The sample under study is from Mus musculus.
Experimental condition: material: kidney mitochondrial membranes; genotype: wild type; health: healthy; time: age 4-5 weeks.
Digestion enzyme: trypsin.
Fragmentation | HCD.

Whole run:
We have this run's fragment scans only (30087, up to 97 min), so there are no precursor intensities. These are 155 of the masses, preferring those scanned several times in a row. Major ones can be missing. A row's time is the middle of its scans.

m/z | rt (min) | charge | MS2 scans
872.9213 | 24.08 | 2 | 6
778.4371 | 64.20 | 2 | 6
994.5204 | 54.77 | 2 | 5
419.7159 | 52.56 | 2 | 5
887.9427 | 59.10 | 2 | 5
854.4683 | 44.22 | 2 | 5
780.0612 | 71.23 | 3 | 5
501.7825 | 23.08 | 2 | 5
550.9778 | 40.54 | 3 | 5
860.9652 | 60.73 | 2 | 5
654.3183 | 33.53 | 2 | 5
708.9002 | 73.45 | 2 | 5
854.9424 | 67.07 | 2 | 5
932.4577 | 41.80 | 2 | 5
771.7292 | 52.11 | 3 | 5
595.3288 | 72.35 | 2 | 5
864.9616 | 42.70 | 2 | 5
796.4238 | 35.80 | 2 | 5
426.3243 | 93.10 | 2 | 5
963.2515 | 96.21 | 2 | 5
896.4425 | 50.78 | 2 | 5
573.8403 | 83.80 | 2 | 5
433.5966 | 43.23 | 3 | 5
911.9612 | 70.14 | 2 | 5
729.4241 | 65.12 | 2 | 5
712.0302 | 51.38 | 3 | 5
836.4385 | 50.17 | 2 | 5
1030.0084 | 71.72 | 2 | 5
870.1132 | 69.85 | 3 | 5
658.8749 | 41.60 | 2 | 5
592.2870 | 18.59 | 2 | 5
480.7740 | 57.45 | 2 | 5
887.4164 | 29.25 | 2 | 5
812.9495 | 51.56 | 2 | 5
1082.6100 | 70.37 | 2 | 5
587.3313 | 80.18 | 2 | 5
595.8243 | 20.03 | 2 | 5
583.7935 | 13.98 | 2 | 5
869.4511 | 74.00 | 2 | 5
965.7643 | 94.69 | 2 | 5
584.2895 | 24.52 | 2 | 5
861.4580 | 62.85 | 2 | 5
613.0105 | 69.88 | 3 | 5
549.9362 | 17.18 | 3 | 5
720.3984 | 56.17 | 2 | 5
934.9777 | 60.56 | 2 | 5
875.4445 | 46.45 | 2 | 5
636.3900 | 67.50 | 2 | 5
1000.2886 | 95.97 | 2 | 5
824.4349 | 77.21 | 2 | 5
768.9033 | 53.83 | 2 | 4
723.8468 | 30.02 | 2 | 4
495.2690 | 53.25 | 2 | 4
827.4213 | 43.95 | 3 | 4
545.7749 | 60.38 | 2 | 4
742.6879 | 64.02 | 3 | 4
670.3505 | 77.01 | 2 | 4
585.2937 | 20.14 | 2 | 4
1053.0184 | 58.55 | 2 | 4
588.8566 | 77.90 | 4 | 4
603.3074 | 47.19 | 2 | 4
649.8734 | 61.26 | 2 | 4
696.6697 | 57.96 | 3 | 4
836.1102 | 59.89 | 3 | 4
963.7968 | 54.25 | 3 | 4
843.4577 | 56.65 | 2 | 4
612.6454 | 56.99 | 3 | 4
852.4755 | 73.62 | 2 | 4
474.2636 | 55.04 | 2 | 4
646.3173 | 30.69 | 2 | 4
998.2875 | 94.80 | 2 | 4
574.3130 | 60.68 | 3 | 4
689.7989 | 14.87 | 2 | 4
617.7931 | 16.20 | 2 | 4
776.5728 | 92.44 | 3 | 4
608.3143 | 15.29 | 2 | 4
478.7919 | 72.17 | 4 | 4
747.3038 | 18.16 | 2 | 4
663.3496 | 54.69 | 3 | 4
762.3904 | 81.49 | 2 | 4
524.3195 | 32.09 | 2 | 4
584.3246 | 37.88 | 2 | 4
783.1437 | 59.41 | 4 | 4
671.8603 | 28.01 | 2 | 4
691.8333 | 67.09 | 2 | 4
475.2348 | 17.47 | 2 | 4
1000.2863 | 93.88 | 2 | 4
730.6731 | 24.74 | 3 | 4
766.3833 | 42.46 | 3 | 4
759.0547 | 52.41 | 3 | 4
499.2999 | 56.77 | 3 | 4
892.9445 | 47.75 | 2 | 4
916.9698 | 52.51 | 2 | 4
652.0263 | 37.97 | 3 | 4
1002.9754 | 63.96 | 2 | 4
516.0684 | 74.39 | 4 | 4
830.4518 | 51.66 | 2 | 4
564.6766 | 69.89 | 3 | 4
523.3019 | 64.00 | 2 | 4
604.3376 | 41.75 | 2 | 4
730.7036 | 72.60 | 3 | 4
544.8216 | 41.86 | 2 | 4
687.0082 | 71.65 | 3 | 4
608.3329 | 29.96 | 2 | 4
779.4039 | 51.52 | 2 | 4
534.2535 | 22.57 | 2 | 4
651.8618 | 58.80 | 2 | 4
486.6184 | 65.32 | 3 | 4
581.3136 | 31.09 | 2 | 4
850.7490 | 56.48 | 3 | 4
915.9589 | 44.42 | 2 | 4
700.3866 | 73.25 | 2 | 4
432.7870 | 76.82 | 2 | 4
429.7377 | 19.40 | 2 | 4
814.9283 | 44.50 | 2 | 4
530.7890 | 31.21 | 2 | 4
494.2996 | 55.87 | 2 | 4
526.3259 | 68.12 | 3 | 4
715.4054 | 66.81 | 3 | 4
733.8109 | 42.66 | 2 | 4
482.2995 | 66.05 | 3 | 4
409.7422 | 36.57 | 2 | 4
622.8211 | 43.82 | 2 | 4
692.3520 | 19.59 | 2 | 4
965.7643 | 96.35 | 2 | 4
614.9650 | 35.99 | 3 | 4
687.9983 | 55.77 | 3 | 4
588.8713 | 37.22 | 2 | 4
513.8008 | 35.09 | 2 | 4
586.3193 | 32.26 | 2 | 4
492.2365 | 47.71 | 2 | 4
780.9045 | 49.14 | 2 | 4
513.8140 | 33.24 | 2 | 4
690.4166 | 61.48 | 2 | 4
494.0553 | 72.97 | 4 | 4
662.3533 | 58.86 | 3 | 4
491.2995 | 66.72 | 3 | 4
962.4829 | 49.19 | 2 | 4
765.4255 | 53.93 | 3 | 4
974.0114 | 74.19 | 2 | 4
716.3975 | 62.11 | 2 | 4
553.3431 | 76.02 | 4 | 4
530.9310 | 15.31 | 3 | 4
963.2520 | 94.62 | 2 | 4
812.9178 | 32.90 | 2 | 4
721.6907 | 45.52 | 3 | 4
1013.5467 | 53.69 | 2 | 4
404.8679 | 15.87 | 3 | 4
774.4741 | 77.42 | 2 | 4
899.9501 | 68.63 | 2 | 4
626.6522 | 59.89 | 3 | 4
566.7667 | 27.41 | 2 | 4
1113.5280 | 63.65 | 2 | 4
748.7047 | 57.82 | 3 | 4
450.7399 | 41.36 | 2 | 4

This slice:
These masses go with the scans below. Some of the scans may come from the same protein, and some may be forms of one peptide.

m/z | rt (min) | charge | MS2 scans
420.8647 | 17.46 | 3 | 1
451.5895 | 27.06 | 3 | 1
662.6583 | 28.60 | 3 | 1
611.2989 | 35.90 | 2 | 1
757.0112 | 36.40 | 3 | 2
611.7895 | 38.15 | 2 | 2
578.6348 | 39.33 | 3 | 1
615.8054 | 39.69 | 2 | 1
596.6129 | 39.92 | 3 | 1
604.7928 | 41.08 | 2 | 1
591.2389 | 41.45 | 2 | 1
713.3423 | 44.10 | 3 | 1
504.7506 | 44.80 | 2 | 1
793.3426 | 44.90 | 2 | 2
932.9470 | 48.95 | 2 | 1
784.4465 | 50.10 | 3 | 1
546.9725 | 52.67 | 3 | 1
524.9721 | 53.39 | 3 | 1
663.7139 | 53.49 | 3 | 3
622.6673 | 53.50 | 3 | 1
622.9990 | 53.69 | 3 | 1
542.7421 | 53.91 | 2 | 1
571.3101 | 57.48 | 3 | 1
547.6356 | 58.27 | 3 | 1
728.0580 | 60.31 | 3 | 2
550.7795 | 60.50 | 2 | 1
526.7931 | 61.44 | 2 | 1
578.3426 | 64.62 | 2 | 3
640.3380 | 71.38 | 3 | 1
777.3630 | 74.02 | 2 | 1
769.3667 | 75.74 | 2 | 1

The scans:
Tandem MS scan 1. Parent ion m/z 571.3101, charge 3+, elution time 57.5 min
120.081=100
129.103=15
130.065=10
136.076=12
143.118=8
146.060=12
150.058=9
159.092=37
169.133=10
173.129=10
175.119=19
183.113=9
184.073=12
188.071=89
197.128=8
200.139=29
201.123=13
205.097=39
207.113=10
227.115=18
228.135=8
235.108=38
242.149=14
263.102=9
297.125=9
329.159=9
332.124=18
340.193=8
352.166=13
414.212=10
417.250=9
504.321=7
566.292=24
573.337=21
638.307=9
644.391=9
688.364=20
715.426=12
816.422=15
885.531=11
Identified fragments:
* 175.119 = y1+ +R
* 417.250 = y3+ +LE
* 573.337 = y5+ +GV
* 688.364 = y6+ +N(deam)
* 816.422 = y7+ +Q
* 228.135 = b2+ +NL
* 414.212 = b3+ +W
* 200.139 = a2+
* 242.149 = internal AAV
* 329.159 = internal WAA
* 159.092 = Imm-W
First choice: NLWAAVLQQN(deam)GVLER
Confidence: near certain, 99%

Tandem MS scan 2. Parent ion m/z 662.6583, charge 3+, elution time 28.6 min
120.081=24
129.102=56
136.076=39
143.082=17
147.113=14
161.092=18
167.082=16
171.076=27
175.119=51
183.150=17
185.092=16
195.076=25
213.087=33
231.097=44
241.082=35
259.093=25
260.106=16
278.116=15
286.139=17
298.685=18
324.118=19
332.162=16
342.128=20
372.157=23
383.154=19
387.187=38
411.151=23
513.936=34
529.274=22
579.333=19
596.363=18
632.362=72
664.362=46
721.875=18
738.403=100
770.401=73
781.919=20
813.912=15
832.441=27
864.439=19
Identified fragments:
* 175.119 = y1+ +R
* 596.363 = y5+
* 298.685 = y5++
* 664.362 = y12++
* 721.875 = y13++ +D
* 770.401 = y14++ +P
* 813.912 = y15++ +S
* 864.439 = y16++ +T
* 259.093 = b2+ +EE
* 579.333 = y5-NH3+
* 632.362 = y12-CH4SO++
* 738.403 = y14-CH4SO++
* 781.919 = y15-CH4SO++
* 832.441 = y16-CH4SO++
* 241.082 = b2-H2O+
* 342.128 = b3-H2O+
* 231.097 = a2+
* 286.139 = internal TSP
First choice: EETSPDGIM(ox)TEALPPARR
Confidence: very likely, 90%

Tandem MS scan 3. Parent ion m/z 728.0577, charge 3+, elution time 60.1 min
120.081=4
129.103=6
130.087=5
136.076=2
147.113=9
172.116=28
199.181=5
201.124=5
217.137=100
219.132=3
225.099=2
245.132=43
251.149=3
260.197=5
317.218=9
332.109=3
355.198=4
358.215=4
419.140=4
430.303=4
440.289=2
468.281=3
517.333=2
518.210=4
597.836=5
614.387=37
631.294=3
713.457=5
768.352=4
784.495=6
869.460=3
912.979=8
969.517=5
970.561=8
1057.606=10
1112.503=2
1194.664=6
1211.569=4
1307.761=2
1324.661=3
Identified fragments:
* 147.113 = y1+ +K
* 260.197 = y2+ +L
* 317.218 = y3+ +G
* 430.303 = y4+ +L
* 517.333 = y5+ +S
* 614.387 = y6+ +P
* 713.457 = y7+ +V
* 784.495 = y8+ +A
* 1057.606 = y10+ +SW
* 1194.664 = y11+ +H
* 597.836 = y11++
* 869.460 = y16++
* 912.979 = y17++ +S
* 969.517 = y18++ +I
* 245.132 = b2+ +ML
* 358.215 = b3+ +I
* 129.103 = y1-H2O+
* 130.087 = y1-NH3+
* 217.137 = a2+
* 201.124 = internal IS
* 225.099 = internal HS
* 251.149 = internal LH
* 332.109 = internal SED
* 355.198 = internal AVPS
* 419.140 = internal SSED
* 468.281 = internal PSLGL
First choice: MLISSEDVLHSWAVPSLGLK
Confidence: near certain, 99%

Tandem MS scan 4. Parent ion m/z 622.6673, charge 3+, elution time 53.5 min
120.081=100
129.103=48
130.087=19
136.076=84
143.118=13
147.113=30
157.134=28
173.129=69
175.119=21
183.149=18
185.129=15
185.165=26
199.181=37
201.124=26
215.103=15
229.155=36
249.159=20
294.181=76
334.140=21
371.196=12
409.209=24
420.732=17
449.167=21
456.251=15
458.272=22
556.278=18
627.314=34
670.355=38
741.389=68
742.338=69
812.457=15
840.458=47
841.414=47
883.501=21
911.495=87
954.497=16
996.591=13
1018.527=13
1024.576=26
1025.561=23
Identified fragments: none made
First choice: no peptide assigned

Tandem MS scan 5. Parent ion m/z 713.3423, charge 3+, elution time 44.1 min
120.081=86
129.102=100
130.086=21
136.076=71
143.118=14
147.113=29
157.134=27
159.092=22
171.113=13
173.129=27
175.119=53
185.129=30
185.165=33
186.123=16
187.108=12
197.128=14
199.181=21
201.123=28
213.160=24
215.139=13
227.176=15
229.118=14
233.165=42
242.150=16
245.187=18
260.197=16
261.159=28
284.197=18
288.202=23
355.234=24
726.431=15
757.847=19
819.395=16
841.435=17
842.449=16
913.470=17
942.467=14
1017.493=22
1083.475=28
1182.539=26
Identified fragments:
* 175.119 = y1+ +R
* 819.395 = y8+
* 1017.493 = y10+ +PT
* 757.847 = y15++
* 261.159 = b2+ +FL
* 233.165 = a2+
* 120.081 = Imm-F
* 136.076 = Imm-Y
First choice: FLYTVPN(deam)GNNPTGNSLTGDR
Confidence: long shot, 35%
Runners-up: FLYTVPNGN(deam)NPTGNSLTGDR - long shot, 5%; FLYTVPNGNN(deam)PTGNSLTGDR - long shot, 5%

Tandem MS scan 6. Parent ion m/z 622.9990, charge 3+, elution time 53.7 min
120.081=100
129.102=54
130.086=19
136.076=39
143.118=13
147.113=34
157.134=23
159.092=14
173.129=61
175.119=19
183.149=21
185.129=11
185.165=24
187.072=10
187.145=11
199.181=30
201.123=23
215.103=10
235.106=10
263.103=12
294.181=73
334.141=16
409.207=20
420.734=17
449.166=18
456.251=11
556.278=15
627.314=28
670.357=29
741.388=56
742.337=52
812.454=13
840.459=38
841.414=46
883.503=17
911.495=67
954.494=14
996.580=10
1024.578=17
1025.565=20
Identified fragments: none made
First choice: no confident match

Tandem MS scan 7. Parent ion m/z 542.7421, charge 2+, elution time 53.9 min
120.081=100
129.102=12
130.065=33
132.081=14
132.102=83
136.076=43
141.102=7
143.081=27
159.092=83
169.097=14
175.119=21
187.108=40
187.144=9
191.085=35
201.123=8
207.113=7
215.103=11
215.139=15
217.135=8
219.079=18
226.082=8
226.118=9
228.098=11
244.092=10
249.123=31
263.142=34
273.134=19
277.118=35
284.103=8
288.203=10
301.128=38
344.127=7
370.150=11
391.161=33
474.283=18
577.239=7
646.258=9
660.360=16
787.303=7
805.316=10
Identified fragments:
* 132.102 = y1+ +I
* 263.142 = y2+ +M
* 277.118 = b2+ +FE
* 391.161 = b3+ +N
* 577.239 = b4+ +W
* 646.258 = b5-H2O+
* 805.316 = b7-NH3+
* 249.123 = a2+
* 191.085 = internal SM-CO
* 219.079 = internal SM
* 226.082 = internal EN-H2O
* 244.092 = internal EN
* 273.134 = internal NW-CO
* 301.128 = internal NW
* 120.081 = Imm-F
* 159.092 = Imm-W
First choice: FENWSASMI
Confidence: near certain, 99%

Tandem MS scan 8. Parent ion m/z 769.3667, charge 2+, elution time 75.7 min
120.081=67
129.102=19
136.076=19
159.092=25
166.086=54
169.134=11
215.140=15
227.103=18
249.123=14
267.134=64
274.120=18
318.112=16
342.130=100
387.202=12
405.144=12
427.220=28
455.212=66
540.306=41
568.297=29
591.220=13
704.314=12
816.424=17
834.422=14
Identified fragments:
* 166.086 = y1+ +F
* 267.134 = y2+ +T
* 834.422 = y7+
* 318.112 = b3+ +MGE
* 405.144 = b4+ +S
* 591.220 = b5+ +W
* 704.314 = b6+ +I
* 249.123 = y2-H2O+
* 215.140 = internal LT
* 227.103 = internal PE
* 274.120 = internal SW
* 342.130 = internal PED
* 387.202 = internal SWI
* 455.212 = internal IPED
* 568.297 = internal PEDLL
* 120.081 = Imm-F
* 159.092 = Imm-W
First choice: MGESWIPEDLLTF
Confidence: near certain, 99%

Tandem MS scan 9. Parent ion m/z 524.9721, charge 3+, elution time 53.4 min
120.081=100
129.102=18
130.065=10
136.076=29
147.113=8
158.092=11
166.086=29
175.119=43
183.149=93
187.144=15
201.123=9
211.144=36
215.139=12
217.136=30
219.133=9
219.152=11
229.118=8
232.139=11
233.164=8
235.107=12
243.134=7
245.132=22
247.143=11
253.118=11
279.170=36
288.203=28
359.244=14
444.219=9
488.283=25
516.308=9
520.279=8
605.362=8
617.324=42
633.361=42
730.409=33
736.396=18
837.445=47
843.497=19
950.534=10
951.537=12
Identified fragments:
* 175.119 = y1+ +R
* 288.203 = y2+ +L
* 359.244 = y3+ +A
* 488.283 = y4+ +E
* 617.324 = y5+ +E
* 520.279 = b4+
* 633.361 = b5+ +I
* 730.409 = b6+ +P
* 843.497 = b7+ +L
* 158.092 = y1-NH3+
* 211.144 = b2-NH3+
* 605.362 = a5+
* 136.076 = Imm-Y
First choice: KVEYIPLLEEALR
Confidence: near certain, 99%

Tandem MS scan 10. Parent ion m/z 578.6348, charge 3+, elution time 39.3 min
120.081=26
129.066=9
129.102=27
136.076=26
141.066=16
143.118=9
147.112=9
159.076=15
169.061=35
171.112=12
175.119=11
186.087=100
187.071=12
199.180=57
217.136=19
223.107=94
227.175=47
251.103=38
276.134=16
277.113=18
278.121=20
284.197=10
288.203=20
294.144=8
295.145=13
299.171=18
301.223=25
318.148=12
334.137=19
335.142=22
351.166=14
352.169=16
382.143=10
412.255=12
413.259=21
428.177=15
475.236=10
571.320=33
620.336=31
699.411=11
Identified fragments:
* 175.119 = y1+ +R
* 288.203 = y2+ +L
* 571.320 = y5+ +PGE
* 699.411 = y6+ +K
* 620.336 = y11++
* 251.103 = b2+ +SY
* 382.143 = b3+ +M
* 223.107 = a2+
* 428.177 = internal PTND
* 136.076 = Imm-Y
First choice: SYMIPTNDLKPGELR
Confidence: near certain, 99%

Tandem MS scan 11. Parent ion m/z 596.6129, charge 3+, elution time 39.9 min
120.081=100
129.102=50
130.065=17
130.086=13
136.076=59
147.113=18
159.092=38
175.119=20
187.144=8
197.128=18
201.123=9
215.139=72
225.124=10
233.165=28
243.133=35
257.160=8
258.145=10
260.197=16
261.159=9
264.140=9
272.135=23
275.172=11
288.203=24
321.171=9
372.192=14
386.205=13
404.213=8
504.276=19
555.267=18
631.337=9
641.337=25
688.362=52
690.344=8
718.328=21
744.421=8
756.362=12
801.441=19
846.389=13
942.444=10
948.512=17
Identified fragments:
* 175.119 = y1+ +R
* 288.203 = y2+ +L
* 504.276 = y4+ +SE
* 641.337 = y5+ +H
* 321.171 = y5++
* 756.362 = y6+ +D
* 942.444 = y7+ +W
* 272.135 = b2+ +RD
* 555.267 = b4+ +PW
* 718.328 = b5+ +Y
* 846.389 = b6+ +Q
* 136.076 = Imm-Y
* 159.092 = Imm-W
First choice: RDPWYQWDHSELR
Confidence: near certain, 99%

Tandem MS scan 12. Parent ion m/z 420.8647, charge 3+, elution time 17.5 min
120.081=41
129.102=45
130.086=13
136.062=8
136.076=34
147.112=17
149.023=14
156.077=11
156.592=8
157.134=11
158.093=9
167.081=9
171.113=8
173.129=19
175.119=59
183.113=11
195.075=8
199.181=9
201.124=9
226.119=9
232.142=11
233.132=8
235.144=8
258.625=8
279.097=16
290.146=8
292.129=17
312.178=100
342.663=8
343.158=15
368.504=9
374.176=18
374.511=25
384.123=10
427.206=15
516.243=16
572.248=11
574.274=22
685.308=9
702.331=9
Identified fragments:
* 175.119 = y1+ +R
* 312.178 = y2+ +H
* 156.592 = y2++
* 427.206 = y3+ +D
* 574.274 = y4+ +F
* 702.331 = y5+ +Q
* 158.093 = y1-NH3+
* 685.308 = y5-NH3+
* 342.663 = y5-H2O++
* 343.158 = y5-NH3++
* 516.243 = y8-H2O++
* 195.075 = b2-NH3+
* 120.081 = Imm-F
First choice: NPTM(ox)VQFDHR
Confidence: near certain, 99%

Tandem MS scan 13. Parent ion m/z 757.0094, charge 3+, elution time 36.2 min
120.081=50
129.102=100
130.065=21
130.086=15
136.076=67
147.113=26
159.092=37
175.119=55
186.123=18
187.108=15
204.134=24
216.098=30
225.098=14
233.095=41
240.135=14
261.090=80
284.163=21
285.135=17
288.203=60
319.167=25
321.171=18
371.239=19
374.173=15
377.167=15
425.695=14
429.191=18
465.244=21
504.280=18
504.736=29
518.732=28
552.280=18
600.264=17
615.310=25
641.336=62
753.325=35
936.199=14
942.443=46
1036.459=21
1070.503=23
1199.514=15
Against scan 11, this peptide measures about 481.19 Da heavier. Recurring here: that scan's y1+, y2+, y4+, y5+, y5++ and y7+. Moved by the same mass: scan 11's b2+ to 753.325 (b6+ here), b4+ to 1036.459 (b8+ here), b5+ to 1199.514 (b9+ here).
Identified fragments:
* 175.119 = y1+ +R
* 288.203 = y2+ +L
* 504.280 = y4+ +SE
* 641.336 = y5+ +H
* 321.171 = y5++
* 942.443 = y7+ +WD
* 1070.503 = y8+ +Q
* 216.098 = b2+ +SQ
* 753.325 = b6+
* 377.167 = b6++
* 425.695 = b7++ +P
* 1036.459 = b8+ +W
* 518.732 = b8++
* 1199.514 = b9+ +Y
* 600.264 = b9++
* 225.098 = internal HS
* 136.076 = Imm-Y
* 159.092 = Imm-W
First choice: SQHERDPWYQWDHSELR
Confidence: near certain, 99%

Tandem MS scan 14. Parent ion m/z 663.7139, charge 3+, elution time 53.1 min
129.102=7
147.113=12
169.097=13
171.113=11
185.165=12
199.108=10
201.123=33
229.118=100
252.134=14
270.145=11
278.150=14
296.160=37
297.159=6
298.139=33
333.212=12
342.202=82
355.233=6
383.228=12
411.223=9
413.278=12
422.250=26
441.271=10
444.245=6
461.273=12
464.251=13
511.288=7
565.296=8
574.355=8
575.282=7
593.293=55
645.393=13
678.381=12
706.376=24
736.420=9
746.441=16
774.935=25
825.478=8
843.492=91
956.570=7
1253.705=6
Identified fragments:
* 147.113 = y1+ +K
* 333.212 = y3+ +SV
* 461.273 = y4+ +Q
* 574.355 = y5+ +I
* 645.393 = y6+ +A
* 746.441 = y7+ +T
* 843.492 = y8+ +P
* 422.250 = y8++
* 956.570 = y9+ +I
* 1253.705 = y12+ +PAE
* 774.935 = y15++ +PPT
* 229.118 = b2+ +VE
* 342.202 = b3+ +L
* 441.271 = b4+ +V
* 736.420 = b7+ +PPT
* 129.102 = y1-H2O+
* 444.245 = y4-NH3+
* 825.478 = y8-H2O+
* 201.123 = a2+
* 413.278 = a4+
* 169.097 = internal PA
* 171.113 = internal PT-CO
* 199.108 = internal PT
* 252.134 = internal TPA-H2O
* 270.145 = internal TPA
* 278.150 = internal PPT-H2O
* 296.160 = internal PPT
* 298.139 = internal PAE
* 383.228 = internal IPTA
* 411.223 = internal PAEI
* 464.251 = internal PPTPA
* 511.288 = internal PTAIQ
* 593.293 = internal PPTPAE
First choice: VELVPPTPAEIPTAIQSVK
Confidence: near certain, 99%

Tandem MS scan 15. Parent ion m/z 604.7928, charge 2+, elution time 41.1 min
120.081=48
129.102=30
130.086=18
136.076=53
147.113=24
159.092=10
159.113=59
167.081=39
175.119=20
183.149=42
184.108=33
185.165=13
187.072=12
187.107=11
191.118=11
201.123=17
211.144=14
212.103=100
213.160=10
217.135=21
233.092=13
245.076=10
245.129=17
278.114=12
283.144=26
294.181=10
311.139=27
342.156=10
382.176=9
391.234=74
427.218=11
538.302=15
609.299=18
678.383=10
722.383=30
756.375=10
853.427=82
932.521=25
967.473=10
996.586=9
Identified fragments:
* 147.113 = y1+ +K
* 294.181 = y2+ +F
* 391.234 = y3+ +P
* 538.302 = y4+ +F
* 756.375 = y6+ +SM
* 853.427 = y7+ +P
* 427.218 = y7++
* 967.473 = y8+ +N
* 129.102 = y1-H2O+
* 130.086 = y1-NH3+
* 120.081 = Imm-F
First choice: GSPNPSMFPFK
Confidence: near certain, 99%

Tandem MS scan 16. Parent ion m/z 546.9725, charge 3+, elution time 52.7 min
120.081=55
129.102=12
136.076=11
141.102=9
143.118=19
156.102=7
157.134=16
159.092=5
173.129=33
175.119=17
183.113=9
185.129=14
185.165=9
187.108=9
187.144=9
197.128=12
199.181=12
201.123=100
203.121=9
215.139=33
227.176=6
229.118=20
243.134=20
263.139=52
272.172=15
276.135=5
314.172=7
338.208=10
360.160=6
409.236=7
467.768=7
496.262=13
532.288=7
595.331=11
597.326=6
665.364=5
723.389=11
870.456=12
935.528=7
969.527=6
Identified fragments:
* 175.119 = y1+ +R
* 272.172 = y2+ +P
* 496.262 = y4+ +SH
* 595.331 = y5+ +V
* 723.389 = y6+ +Q
* 870.456 = y7+ +F
* 969.527 = y8+ +V
* 243.134 = b2+ +EL
* 597.326 = y10-H2O++
* 338.208 = b3-H2O+
* 215.139 = a2+
* 314.172 = internal ALE
* 120.081 = Imm-F
First choice: ELLALEVFQVSHPR with an M+1 precursor
Confidence: very likely, 90%

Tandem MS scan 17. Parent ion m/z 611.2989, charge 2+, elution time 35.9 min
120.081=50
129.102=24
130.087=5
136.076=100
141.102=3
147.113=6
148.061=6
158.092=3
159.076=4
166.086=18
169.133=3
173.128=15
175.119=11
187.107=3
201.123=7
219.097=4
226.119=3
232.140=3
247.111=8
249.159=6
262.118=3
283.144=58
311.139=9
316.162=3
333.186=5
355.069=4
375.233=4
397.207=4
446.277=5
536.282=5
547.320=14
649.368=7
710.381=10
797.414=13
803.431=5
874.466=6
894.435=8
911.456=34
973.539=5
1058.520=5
Identified fragments:
* 175.119 = y1+ +R
* 232.140 = y2+ +G
* 333.186 = y3+ +T
* 446.277 = y4+ +L
* 547.320 = y5+ +T
* 710.381 = y6+ +Y
* 797.414 = y7+ +S
* 911.456 = y8+ +N
* 1058.520 = y9+ +F
* 311.139 = b2+ +YF
* 158.092 = y1-NH3+
* 316.162 = y3-NH3+
* 894.435 = y8-NH3+
* 283.144 = a2+
* 159.076 = internal TG
* 262.118 = internal FN
* 120.081 = Imm-F
* 136.076 = Imm-Y
First choice: YFNSYTLTGR
Confidence: near certain, 99%

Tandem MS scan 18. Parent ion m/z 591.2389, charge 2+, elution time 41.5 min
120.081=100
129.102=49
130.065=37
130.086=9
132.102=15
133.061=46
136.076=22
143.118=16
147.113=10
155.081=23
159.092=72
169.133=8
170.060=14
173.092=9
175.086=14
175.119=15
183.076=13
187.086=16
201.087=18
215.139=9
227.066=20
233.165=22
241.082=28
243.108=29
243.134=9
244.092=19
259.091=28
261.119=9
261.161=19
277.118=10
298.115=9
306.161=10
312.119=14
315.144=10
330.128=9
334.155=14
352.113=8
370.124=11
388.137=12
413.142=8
Identified fragments:
* 133.061 = y1+ +N
* 261.119 = y2+ +Q
* 201.087 = b2+ +EA
* 330.128 = b3+ +E
* 243.108 = y2-H2O+
* 244.092 = y2-NH3+
* 183.076 = b2-H2O+
* 312.119 = b3-H2O+
* 173.092 = a2+
* 370.124 = internal EEE-H2O
* 388.137 = internal EEE
* 120.081 = Imm-F
* 159.092 = Imm-W
First choice: EAEEEFWQN
Confidence: very likely, 95%

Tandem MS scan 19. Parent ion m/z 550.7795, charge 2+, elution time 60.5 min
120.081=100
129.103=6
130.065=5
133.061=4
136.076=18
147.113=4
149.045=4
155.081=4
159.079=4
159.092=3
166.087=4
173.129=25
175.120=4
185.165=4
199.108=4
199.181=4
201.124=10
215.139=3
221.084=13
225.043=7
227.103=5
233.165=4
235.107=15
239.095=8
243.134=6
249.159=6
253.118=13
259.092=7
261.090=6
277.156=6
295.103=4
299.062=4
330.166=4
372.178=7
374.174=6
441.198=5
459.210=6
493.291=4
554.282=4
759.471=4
Identified fragments:
* 253.118 = y2+ +FS
* 201.124 = b2+ +SL
* 330.166 = b3+ +E
* 459.210 = b4+ +E
* 235.107 = y2-H2O+
* 441.198 = b4-H2O+
* 554.282 = b5-H2O+
* 173.129 = a2+
* 215.139 = internal LE-CO
* 243.134 = internal LE
* 249.159 = internal IY-CO
* 259.092 = internal EE
* 277.156 = internal IY
* 372.178 = internal LEE
* 120.081 = Imm-F
* 136.076 = Imm-Y
First choice: SLEEIYLFS
Confidence: very likely, 95%

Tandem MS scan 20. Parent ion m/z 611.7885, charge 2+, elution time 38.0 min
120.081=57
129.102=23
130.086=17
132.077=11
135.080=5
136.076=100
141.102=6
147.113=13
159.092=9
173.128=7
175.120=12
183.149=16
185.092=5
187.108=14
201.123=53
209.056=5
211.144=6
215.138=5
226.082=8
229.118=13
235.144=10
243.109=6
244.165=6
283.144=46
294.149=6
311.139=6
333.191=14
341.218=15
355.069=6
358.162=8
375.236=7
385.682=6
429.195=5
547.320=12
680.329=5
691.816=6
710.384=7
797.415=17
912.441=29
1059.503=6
Compared with scan 17, the neutral mass is about 0.98 Da heavier. Shared peaks include scan 17's b2+, y1+, y3+, y5+, y6+ and y7+. Moved by the same mass: that scan's y8+ to 912.441, y9+ to 1059.503.
Identified fragments:
* 175.120 = y1+ +R
* 333.191 = y3+ +TG
* 547.320 = y5+ +TL
* 710.384 = y6+ +Y
* 797.415 = y7+ +S
* 912.441 = y8+ +N(deam)
* 1059.503 = y9+ +F
* 311.139 = b2+ +YF
* 283.144 = a2+
* 215.138 = internal TL
* 120.081 = Imm-F
* 136.076 = Imm-Y
First choice: YFN(deam)SYTLTGR
Confidence: near certain, 99%

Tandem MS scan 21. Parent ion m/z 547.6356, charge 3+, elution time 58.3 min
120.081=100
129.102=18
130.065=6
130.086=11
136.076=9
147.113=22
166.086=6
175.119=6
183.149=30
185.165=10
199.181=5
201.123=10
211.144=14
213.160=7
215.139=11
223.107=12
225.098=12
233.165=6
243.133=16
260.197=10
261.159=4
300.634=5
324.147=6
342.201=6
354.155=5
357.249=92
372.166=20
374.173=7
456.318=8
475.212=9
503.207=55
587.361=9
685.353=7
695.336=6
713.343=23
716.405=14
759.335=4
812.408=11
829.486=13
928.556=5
Identified fragments:
* 147.113 = y1+ +K
* 260.197 = y2+ +L
* 357.249 = y3+ +P
* 456.318 = y4+ +V
* 587.361 = y5+ +M
* 716.405 = y6+ +E
* 829.486 = y7+ +L
* 928.556 = y8+ +V
* 225.098 = b2+ +HS
* 372.166 = b3+ +F
* 503.207 = b4+ +M
* 300.634 = b5++ +P
* 713.343 = b6+ +I
* 812.408 = b7+ +V
* 129.102 = y1-H2O+
* 130.086 = y1-NH3+
* 354.155 = b3-H2O+
* 695.336 = b6-H2O+
* 475.212 = a4+
* 685.353 = a6+
* 183.149 = internal PI-CO
* 185.165 = internal IV-CO
* 211.144 = internal PI
* 213.160 = internal IV
* 215.139 = internal LE-CO
* 243.133 = internal LE
* 342.201 = internal VLE
* 374.173 = internal LEM
* 120.081 = Imm-F
First choice: HSFMPIVLEMVPLK
Confidence: near certain, 99%

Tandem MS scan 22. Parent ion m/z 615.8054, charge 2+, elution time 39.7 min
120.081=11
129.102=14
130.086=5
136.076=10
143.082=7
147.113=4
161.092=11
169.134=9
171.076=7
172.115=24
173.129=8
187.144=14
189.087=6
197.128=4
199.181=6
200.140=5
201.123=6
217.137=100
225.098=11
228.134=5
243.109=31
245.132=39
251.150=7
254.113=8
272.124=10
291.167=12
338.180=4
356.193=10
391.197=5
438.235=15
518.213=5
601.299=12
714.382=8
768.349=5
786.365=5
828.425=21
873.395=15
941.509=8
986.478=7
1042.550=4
Identified fragments:
* 243.109 = y2+ +HS
* 356.193 = y3+ +L
* 786.365 = y7+
* 873.395 = y8+ +S
* 986.478 = y9+ +I
* 245.132 = b2+ +ML
* 225.098 = y2-H2O+
* 338.180 = y3-H2O+
* 768.349 = y7-H2O+
* 217.137 = a2+
* 173.129 = internal IS-CO
* 201.123 = internal IS
* 251.150 = internal LH
First choice: MLISSEDVLHS
Confidence: near certain, 99%

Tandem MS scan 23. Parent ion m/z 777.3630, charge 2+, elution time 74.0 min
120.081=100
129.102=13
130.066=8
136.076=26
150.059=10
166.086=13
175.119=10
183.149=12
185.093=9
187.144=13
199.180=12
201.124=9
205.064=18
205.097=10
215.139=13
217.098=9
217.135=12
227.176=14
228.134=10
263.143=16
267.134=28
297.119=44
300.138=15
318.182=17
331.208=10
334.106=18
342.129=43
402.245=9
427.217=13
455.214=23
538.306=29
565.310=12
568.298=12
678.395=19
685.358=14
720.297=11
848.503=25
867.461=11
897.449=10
Compared with scan 8, this peptide measures about 15.99 Da heavier. The peaks in common include scan 8's y1+ and y2+. Shifted by that mass: that scan's b3+ to 334.106, b6+ to 720.297.
Identified fragments:
* 166.086 = y1+ +F
* 267.134 = y2+ +T
* 205.064 = b2+ +M(ox)G
* 334.106 = b3+ +E
* 720.297 = b6+ +SWI
* 342.129 = internal PED
* 455.214 = internal IPED
* 568.298 = internal PEDLL
* 120.081 = Imm-F
First choice: M(ox)GESWIPEDLLTF
Confidence: likely, 70%

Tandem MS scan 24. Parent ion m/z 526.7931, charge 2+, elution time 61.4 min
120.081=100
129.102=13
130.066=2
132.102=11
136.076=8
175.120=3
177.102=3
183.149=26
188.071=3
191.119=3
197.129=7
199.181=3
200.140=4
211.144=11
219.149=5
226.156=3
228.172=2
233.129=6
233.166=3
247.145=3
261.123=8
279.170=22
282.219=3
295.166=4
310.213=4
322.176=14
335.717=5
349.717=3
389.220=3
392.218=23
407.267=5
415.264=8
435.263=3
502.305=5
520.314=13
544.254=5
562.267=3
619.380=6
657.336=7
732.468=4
Identified fragments:
* 132.102 = y1+ +L
* 279.170 = y2+ +F
* 619.380 = y6+
* 562.267 = b7+
* 544.254 = b7-H2O+
* 657.336 = b8-H2O+
* 191.119 = a2+
* 219.149 = internal VF-CO
* 247.145 = internal VF
* 120.081 = Imm-F
First choice: FAGGTAGLVFL
Confidence: likely, 75%

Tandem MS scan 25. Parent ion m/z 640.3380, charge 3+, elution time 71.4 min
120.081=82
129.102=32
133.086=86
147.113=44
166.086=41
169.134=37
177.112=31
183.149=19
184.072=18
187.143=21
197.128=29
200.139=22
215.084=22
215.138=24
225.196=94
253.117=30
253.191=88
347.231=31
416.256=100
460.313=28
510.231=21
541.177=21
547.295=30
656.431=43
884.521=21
Identified fragments:
* 147.113 = y1+ +K
* 347.231 = y3+ +TV
* 460.313 = y4+ +L
* 656.431 = y6+ +PV
* 884.521 = y8+ +NN
* 253.191 = b2+ +(+26)-IL
* 416.256 = b3+ +Y
* 547.295 = b4+ +M
* 129.102 = y1-H2O+
* 225.196 = a2+
* 169.134 = internal PV-CO
* 187.143 = internal LT-CO
* 197.128 = internal PV
* 215.138 = internal LT
* 541.177 = internal YMMD
First choice: (+26)-ILYMMDEINNPVLTVK
Confidence: very likely, 90%

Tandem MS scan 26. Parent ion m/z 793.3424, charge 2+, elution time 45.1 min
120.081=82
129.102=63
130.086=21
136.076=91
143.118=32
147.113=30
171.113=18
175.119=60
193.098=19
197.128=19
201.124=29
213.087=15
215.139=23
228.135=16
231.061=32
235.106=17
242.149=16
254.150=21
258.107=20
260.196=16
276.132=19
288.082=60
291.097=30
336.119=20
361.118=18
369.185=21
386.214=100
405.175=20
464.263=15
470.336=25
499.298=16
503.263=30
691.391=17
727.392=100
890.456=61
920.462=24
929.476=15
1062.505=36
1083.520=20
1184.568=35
Identified fragments:
* 175.119 = y1+ +R
* 386.214 = y3+ +PN
* 499.298 = y4+ +L
* 727.392 = y6+ +PM
* 890.456 = y7+ +Y
* 1062.505 = y9+ +GD
* 361.118 = b4+
* 369.185 = y3-NH3+
* 336.119 = internal YGD
* 136.076 = Imm-Y
First choice: DGMGYGDYPMLPNR
Confidence: near certain, 99%

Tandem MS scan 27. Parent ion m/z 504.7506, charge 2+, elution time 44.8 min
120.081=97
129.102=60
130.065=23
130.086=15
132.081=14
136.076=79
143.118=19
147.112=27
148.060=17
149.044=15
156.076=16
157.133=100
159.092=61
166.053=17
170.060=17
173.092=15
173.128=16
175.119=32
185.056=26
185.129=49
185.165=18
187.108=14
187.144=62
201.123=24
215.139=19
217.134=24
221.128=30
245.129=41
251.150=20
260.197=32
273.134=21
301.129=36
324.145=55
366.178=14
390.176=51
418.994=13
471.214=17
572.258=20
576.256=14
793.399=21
Identified fragments:
* 390.176 = y3+ +HYA
* 576.256 = y4+ +W
* 185.129 = b2+ +LA
* 157.133 = a2+
* 471.214 = internal FWH
* 572.258 = internal TFWH
* 120.081 = Imm-F
* 136.076 = Imm-Y
* 159.092 = Imm-W
First choice: LATFWHYA
Confidence: long shot, 35%

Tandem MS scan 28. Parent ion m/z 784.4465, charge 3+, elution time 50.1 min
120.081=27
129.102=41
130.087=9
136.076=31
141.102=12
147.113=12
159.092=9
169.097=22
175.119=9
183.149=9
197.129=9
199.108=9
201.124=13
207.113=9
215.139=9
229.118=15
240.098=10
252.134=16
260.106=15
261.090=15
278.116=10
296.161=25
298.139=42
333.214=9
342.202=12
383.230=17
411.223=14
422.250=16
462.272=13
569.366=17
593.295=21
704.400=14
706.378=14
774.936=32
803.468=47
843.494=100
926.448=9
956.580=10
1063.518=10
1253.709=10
Compared with scan 14, the neutral mass is about 362.20 Da heavier. The peaks in common include that scan's y1+, y3+, y8+, y8++, y9+, y12+ and y15++. Shifted by that mass: that scan's b3+ to 704.400 (b6+ here), b4+ to 803.468 (b7+ here).
Identified fragments:
* 147.113 = y1+ +K
* 333.214 = y3+ +SV
* 843.494 = y8+
* 422.250 = y8++
* 956.580 = y9+ +I
* 1253.709 = y12+ +PAE
* 774.936 = y15++ +PPT
* 462.272 = b4+
* 296.161 = b5++ +E
* 704.400 = b6+ +L
* 803.468 = b7+ +V
* 129.102 = y1-H2O+
* 130.087 = y1-NH3+
* 207.113 = a2+
* 141.102 = internal PA-CO
* 169.097 = internal PA
* 197.129 = internal VP
* 199.108 = internal PT
* 201.124 = internal VE-CO
* 229.118 = internal VE
* 298.139 = internal PAE
* 342.202 = internal VEL
* 383.230 = internal IPTA
* 411.223 = internal PAEI
* 593.295 = internal PPTPAE
* 136.076 = Imm-Y
First choice: YAKVELVPPTPAEIPTAIQSVK
Confidence: very likely, 90%

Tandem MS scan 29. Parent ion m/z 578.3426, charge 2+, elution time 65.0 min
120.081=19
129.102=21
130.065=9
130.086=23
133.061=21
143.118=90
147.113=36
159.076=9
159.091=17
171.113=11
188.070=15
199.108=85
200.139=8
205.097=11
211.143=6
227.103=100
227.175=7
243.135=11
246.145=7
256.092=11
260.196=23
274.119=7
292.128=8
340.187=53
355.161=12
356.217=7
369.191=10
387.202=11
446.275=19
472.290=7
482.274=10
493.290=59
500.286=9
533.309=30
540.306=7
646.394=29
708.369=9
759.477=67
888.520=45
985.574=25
Identified fragments:
* 147.113 = y1+ +K
* 260.196 = y2+ +L
* 446.275 = y3+ +W
* 533.309 = y4+ +S
* 646.394 = y5+ +L
* 759.477 = y6+ +L
* 888.520 = y7+ +E
* 985.574 = y8+ +P
* 493.290 = y8++
* 171.113 = b2+ +GI
* 129.102 = y1-H2O+
* 130.086 = y1-NH3+
* 143.118 = a2+
* 199.108 = internal PE-CO
* 211.143 = internal IP
* 227.103 = internal PE
* 227.175 = internal LL
* 243.135 = internal EL
* 274.119 = internal SW
* 340.187 = internal IPE
* 356.217 = internal ELL
* 369.191 = internal LSW-H2O
* 387.202 = internal LSW
* 500.286 = internal LLSW
* 540.306 = internal PELLS
* 159.091 = Imm-W
First choice: GIPELLSWLK
Confidence: near certain, 99%

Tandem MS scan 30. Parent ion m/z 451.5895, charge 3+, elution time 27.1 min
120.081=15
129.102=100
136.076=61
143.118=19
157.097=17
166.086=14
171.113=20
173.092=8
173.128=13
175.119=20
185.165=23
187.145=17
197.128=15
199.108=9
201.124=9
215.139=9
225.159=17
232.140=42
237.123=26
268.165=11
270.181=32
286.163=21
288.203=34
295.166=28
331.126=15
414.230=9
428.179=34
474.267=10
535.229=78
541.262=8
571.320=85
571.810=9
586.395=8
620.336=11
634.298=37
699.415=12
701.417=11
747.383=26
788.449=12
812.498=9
Against scan 10, this peptide measures about 381.14 Da lighter. The peaks in common include scan 10's y1+, y2+, y5+, y6+ and y11++.
Identified fragments:
* 175.119 = y1+ +R
* 288.203 = y2+ +L
* 474.267 = y4+ +GE
* 571.320 = y5+ +P
* 286.163 = y5++
* 699.415 = y6+ +K
* 812.498 = y7+ +L
* 571.810 = y10++ +TND
* 620.336 = y11++ +P
* 541.262 = b5+
* 331.126 = internal TND
* 428.179 = internal PTND
First choice: IPTNDLKPGELR
Confidence: near certain, 99%

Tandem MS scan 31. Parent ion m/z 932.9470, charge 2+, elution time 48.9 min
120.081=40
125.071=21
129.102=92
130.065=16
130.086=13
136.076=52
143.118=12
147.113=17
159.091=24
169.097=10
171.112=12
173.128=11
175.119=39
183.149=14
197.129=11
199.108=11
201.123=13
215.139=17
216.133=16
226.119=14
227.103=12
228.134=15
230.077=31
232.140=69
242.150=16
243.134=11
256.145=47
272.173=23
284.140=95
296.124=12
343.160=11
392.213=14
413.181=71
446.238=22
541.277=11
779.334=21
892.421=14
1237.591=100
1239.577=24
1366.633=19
Identified fragments:
* 175.119 = y1+ +R
* 232.140 = y2+ +G
* 446.238 = y4+ +VD
* 779.334 = y7+ +SMD
* 892.421 = y8+ +L
* 1237.591 = y11+ +PTF
* 1366.633 = y12+ +E
* 216.133 = b2+ +SK
* 199.108 = b2-NH3+
* 413.181 = internal PWE
* 541.277 = internal KPWE
* 120.081 = Imm-F
* 159.091 = Imm-W
First choice: SKPWEPTFLSMDVDGR
Confidence: near certain, 98%

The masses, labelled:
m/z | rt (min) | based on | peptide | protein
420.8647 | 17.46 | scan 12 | NPTM(ox)VQFDHR | Cox15
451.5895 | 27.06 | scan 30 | IPTNDLKPGELR | Mtco2
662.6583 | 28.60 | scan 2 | EETSPDGIM(ox)TEALPPARR | Ndufb9
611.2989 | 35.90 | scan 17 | YFNSYTLTGR | Atp5mk
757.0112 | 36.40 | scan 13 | SQHERDPWYQWDHSELR | Ndufb8
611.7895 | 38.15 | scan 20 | YFN(deam)SYTLTGR | Atp5mk
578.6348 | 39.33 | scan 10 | SYMIPTNDLKPGELR | Mtco2
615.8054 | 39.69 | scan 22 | MLISSEDVLHS | Mtco2
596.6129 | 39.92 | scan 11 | RDPWYQWDHSELR | Ndufb8
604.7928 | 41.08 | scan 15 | GSPNPSMFPFK | Aadat
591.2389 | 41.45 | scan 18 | EAEEEFWQN | Ndufb9
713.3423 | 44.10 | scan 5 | FLYTVPN(deam)GNNPTGNSLTGDR (only a guess) | Aadat, if the peptide is right
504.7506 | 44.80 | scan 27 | LATFWHYA (only a guess) | Atp5mg, if the peptide is right
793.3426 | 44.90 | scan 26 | DGMGYGDYPMLPNR | Ndufb8
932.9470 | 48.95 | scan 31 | SKPWEPTFLSMDVDGR | Aadat
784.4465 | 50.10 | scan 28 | YAKVELVPPTPAEIPTAIQSVK | Atp5mg
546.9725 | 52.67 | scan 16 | ELLALEVFQVSHPR with an M+1 precursor | Gstz1
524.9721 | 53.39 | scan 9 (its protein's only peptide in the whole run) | KVEYIPLLEEALR | Acss3 (rests on one peptide)
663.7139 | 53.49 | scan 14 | VELVPPTPAEIPTAIQSVK | Atp5mg
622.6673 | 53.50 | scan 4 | no label | -
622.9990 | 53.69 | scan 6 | no label | -
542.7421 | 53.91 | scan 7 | FENWSASMI | Mtco2
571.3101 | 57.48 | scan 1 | NLWAAVLQQN(deam)GVLER | Acox3
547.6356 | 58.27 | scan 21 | HSFMPIVLEMVPLK | Mtco2
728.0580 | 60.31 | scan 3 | MLISSEDVLHSWAVPSLGLK | Mtco2
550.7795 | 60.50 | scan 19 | SLEEIYLFS | Rps2
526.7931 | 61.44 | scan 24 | FAGGTAGLVFL (uncertain) | Cox15, if the peptide is right
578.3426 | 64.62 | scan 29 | GIPELLSWLK | Aadat
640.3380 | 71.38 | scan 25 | (+26)-ILYMMDEINNPVLTVK | Mtco2
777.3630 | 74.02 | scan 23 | M(ox)GESWIPEDLLTF (uncertain) | Cox15, if the peptide is right
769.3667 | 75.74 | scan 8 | MGESWIPEDLLTF | Cox15

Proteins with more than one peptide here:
- Scans 2 and 18: 2 peptides of NADH dehydrogenase [ubiquinone] 1 beta subcomplex subunit 9 (Ndufb9, Q9CQJ8). These scans cover residues 66-74 and 142-159 of its 179 residues.
- Scans 3, 7, 10, 21, 22, 25 and 30: 7 peptides of Cytochrome c oxidase subunit 2 (Mtco2, P00405). These scans cover residues 83-98, 120-134, 152-171, 204-217 and 219-227 of its 227 residues.
- Scans 8 and 12: 2 peptides of Heme A synthase COX15 (Cox15, Q8BJ03). These scans cover residues 299-311 and 321-330 of its 413 residues. Scans 23 and 24 may belong here too.
- Scans 11, 13 and 26: 3 peptides of NADH dehydrogenase [ubiquinone] 1 beta subcomplex subunit 8, mitochondrial (Ndufb8, Q9D6J5). These scans cover residues 68-98 of its 186 residues.
- Scans 14 and 28: 2 peptides of ATP synthase F(0) complex subunit g, mitochondrial (Atp5mg, Q9CPQ8). These scans cover residues 33-54 of its 103 residues. Scan 27 may belong here too.
- Scans 15, 29 and 31: 3 peptides of Kynurenine/alpha-aminoadipate aminotransferase, mitochondrial (Aadat, Q9WVM8). These scans cover residues 39-49, 79-88 and 239-254 of its 425 residues. Scan 5 may belong here too.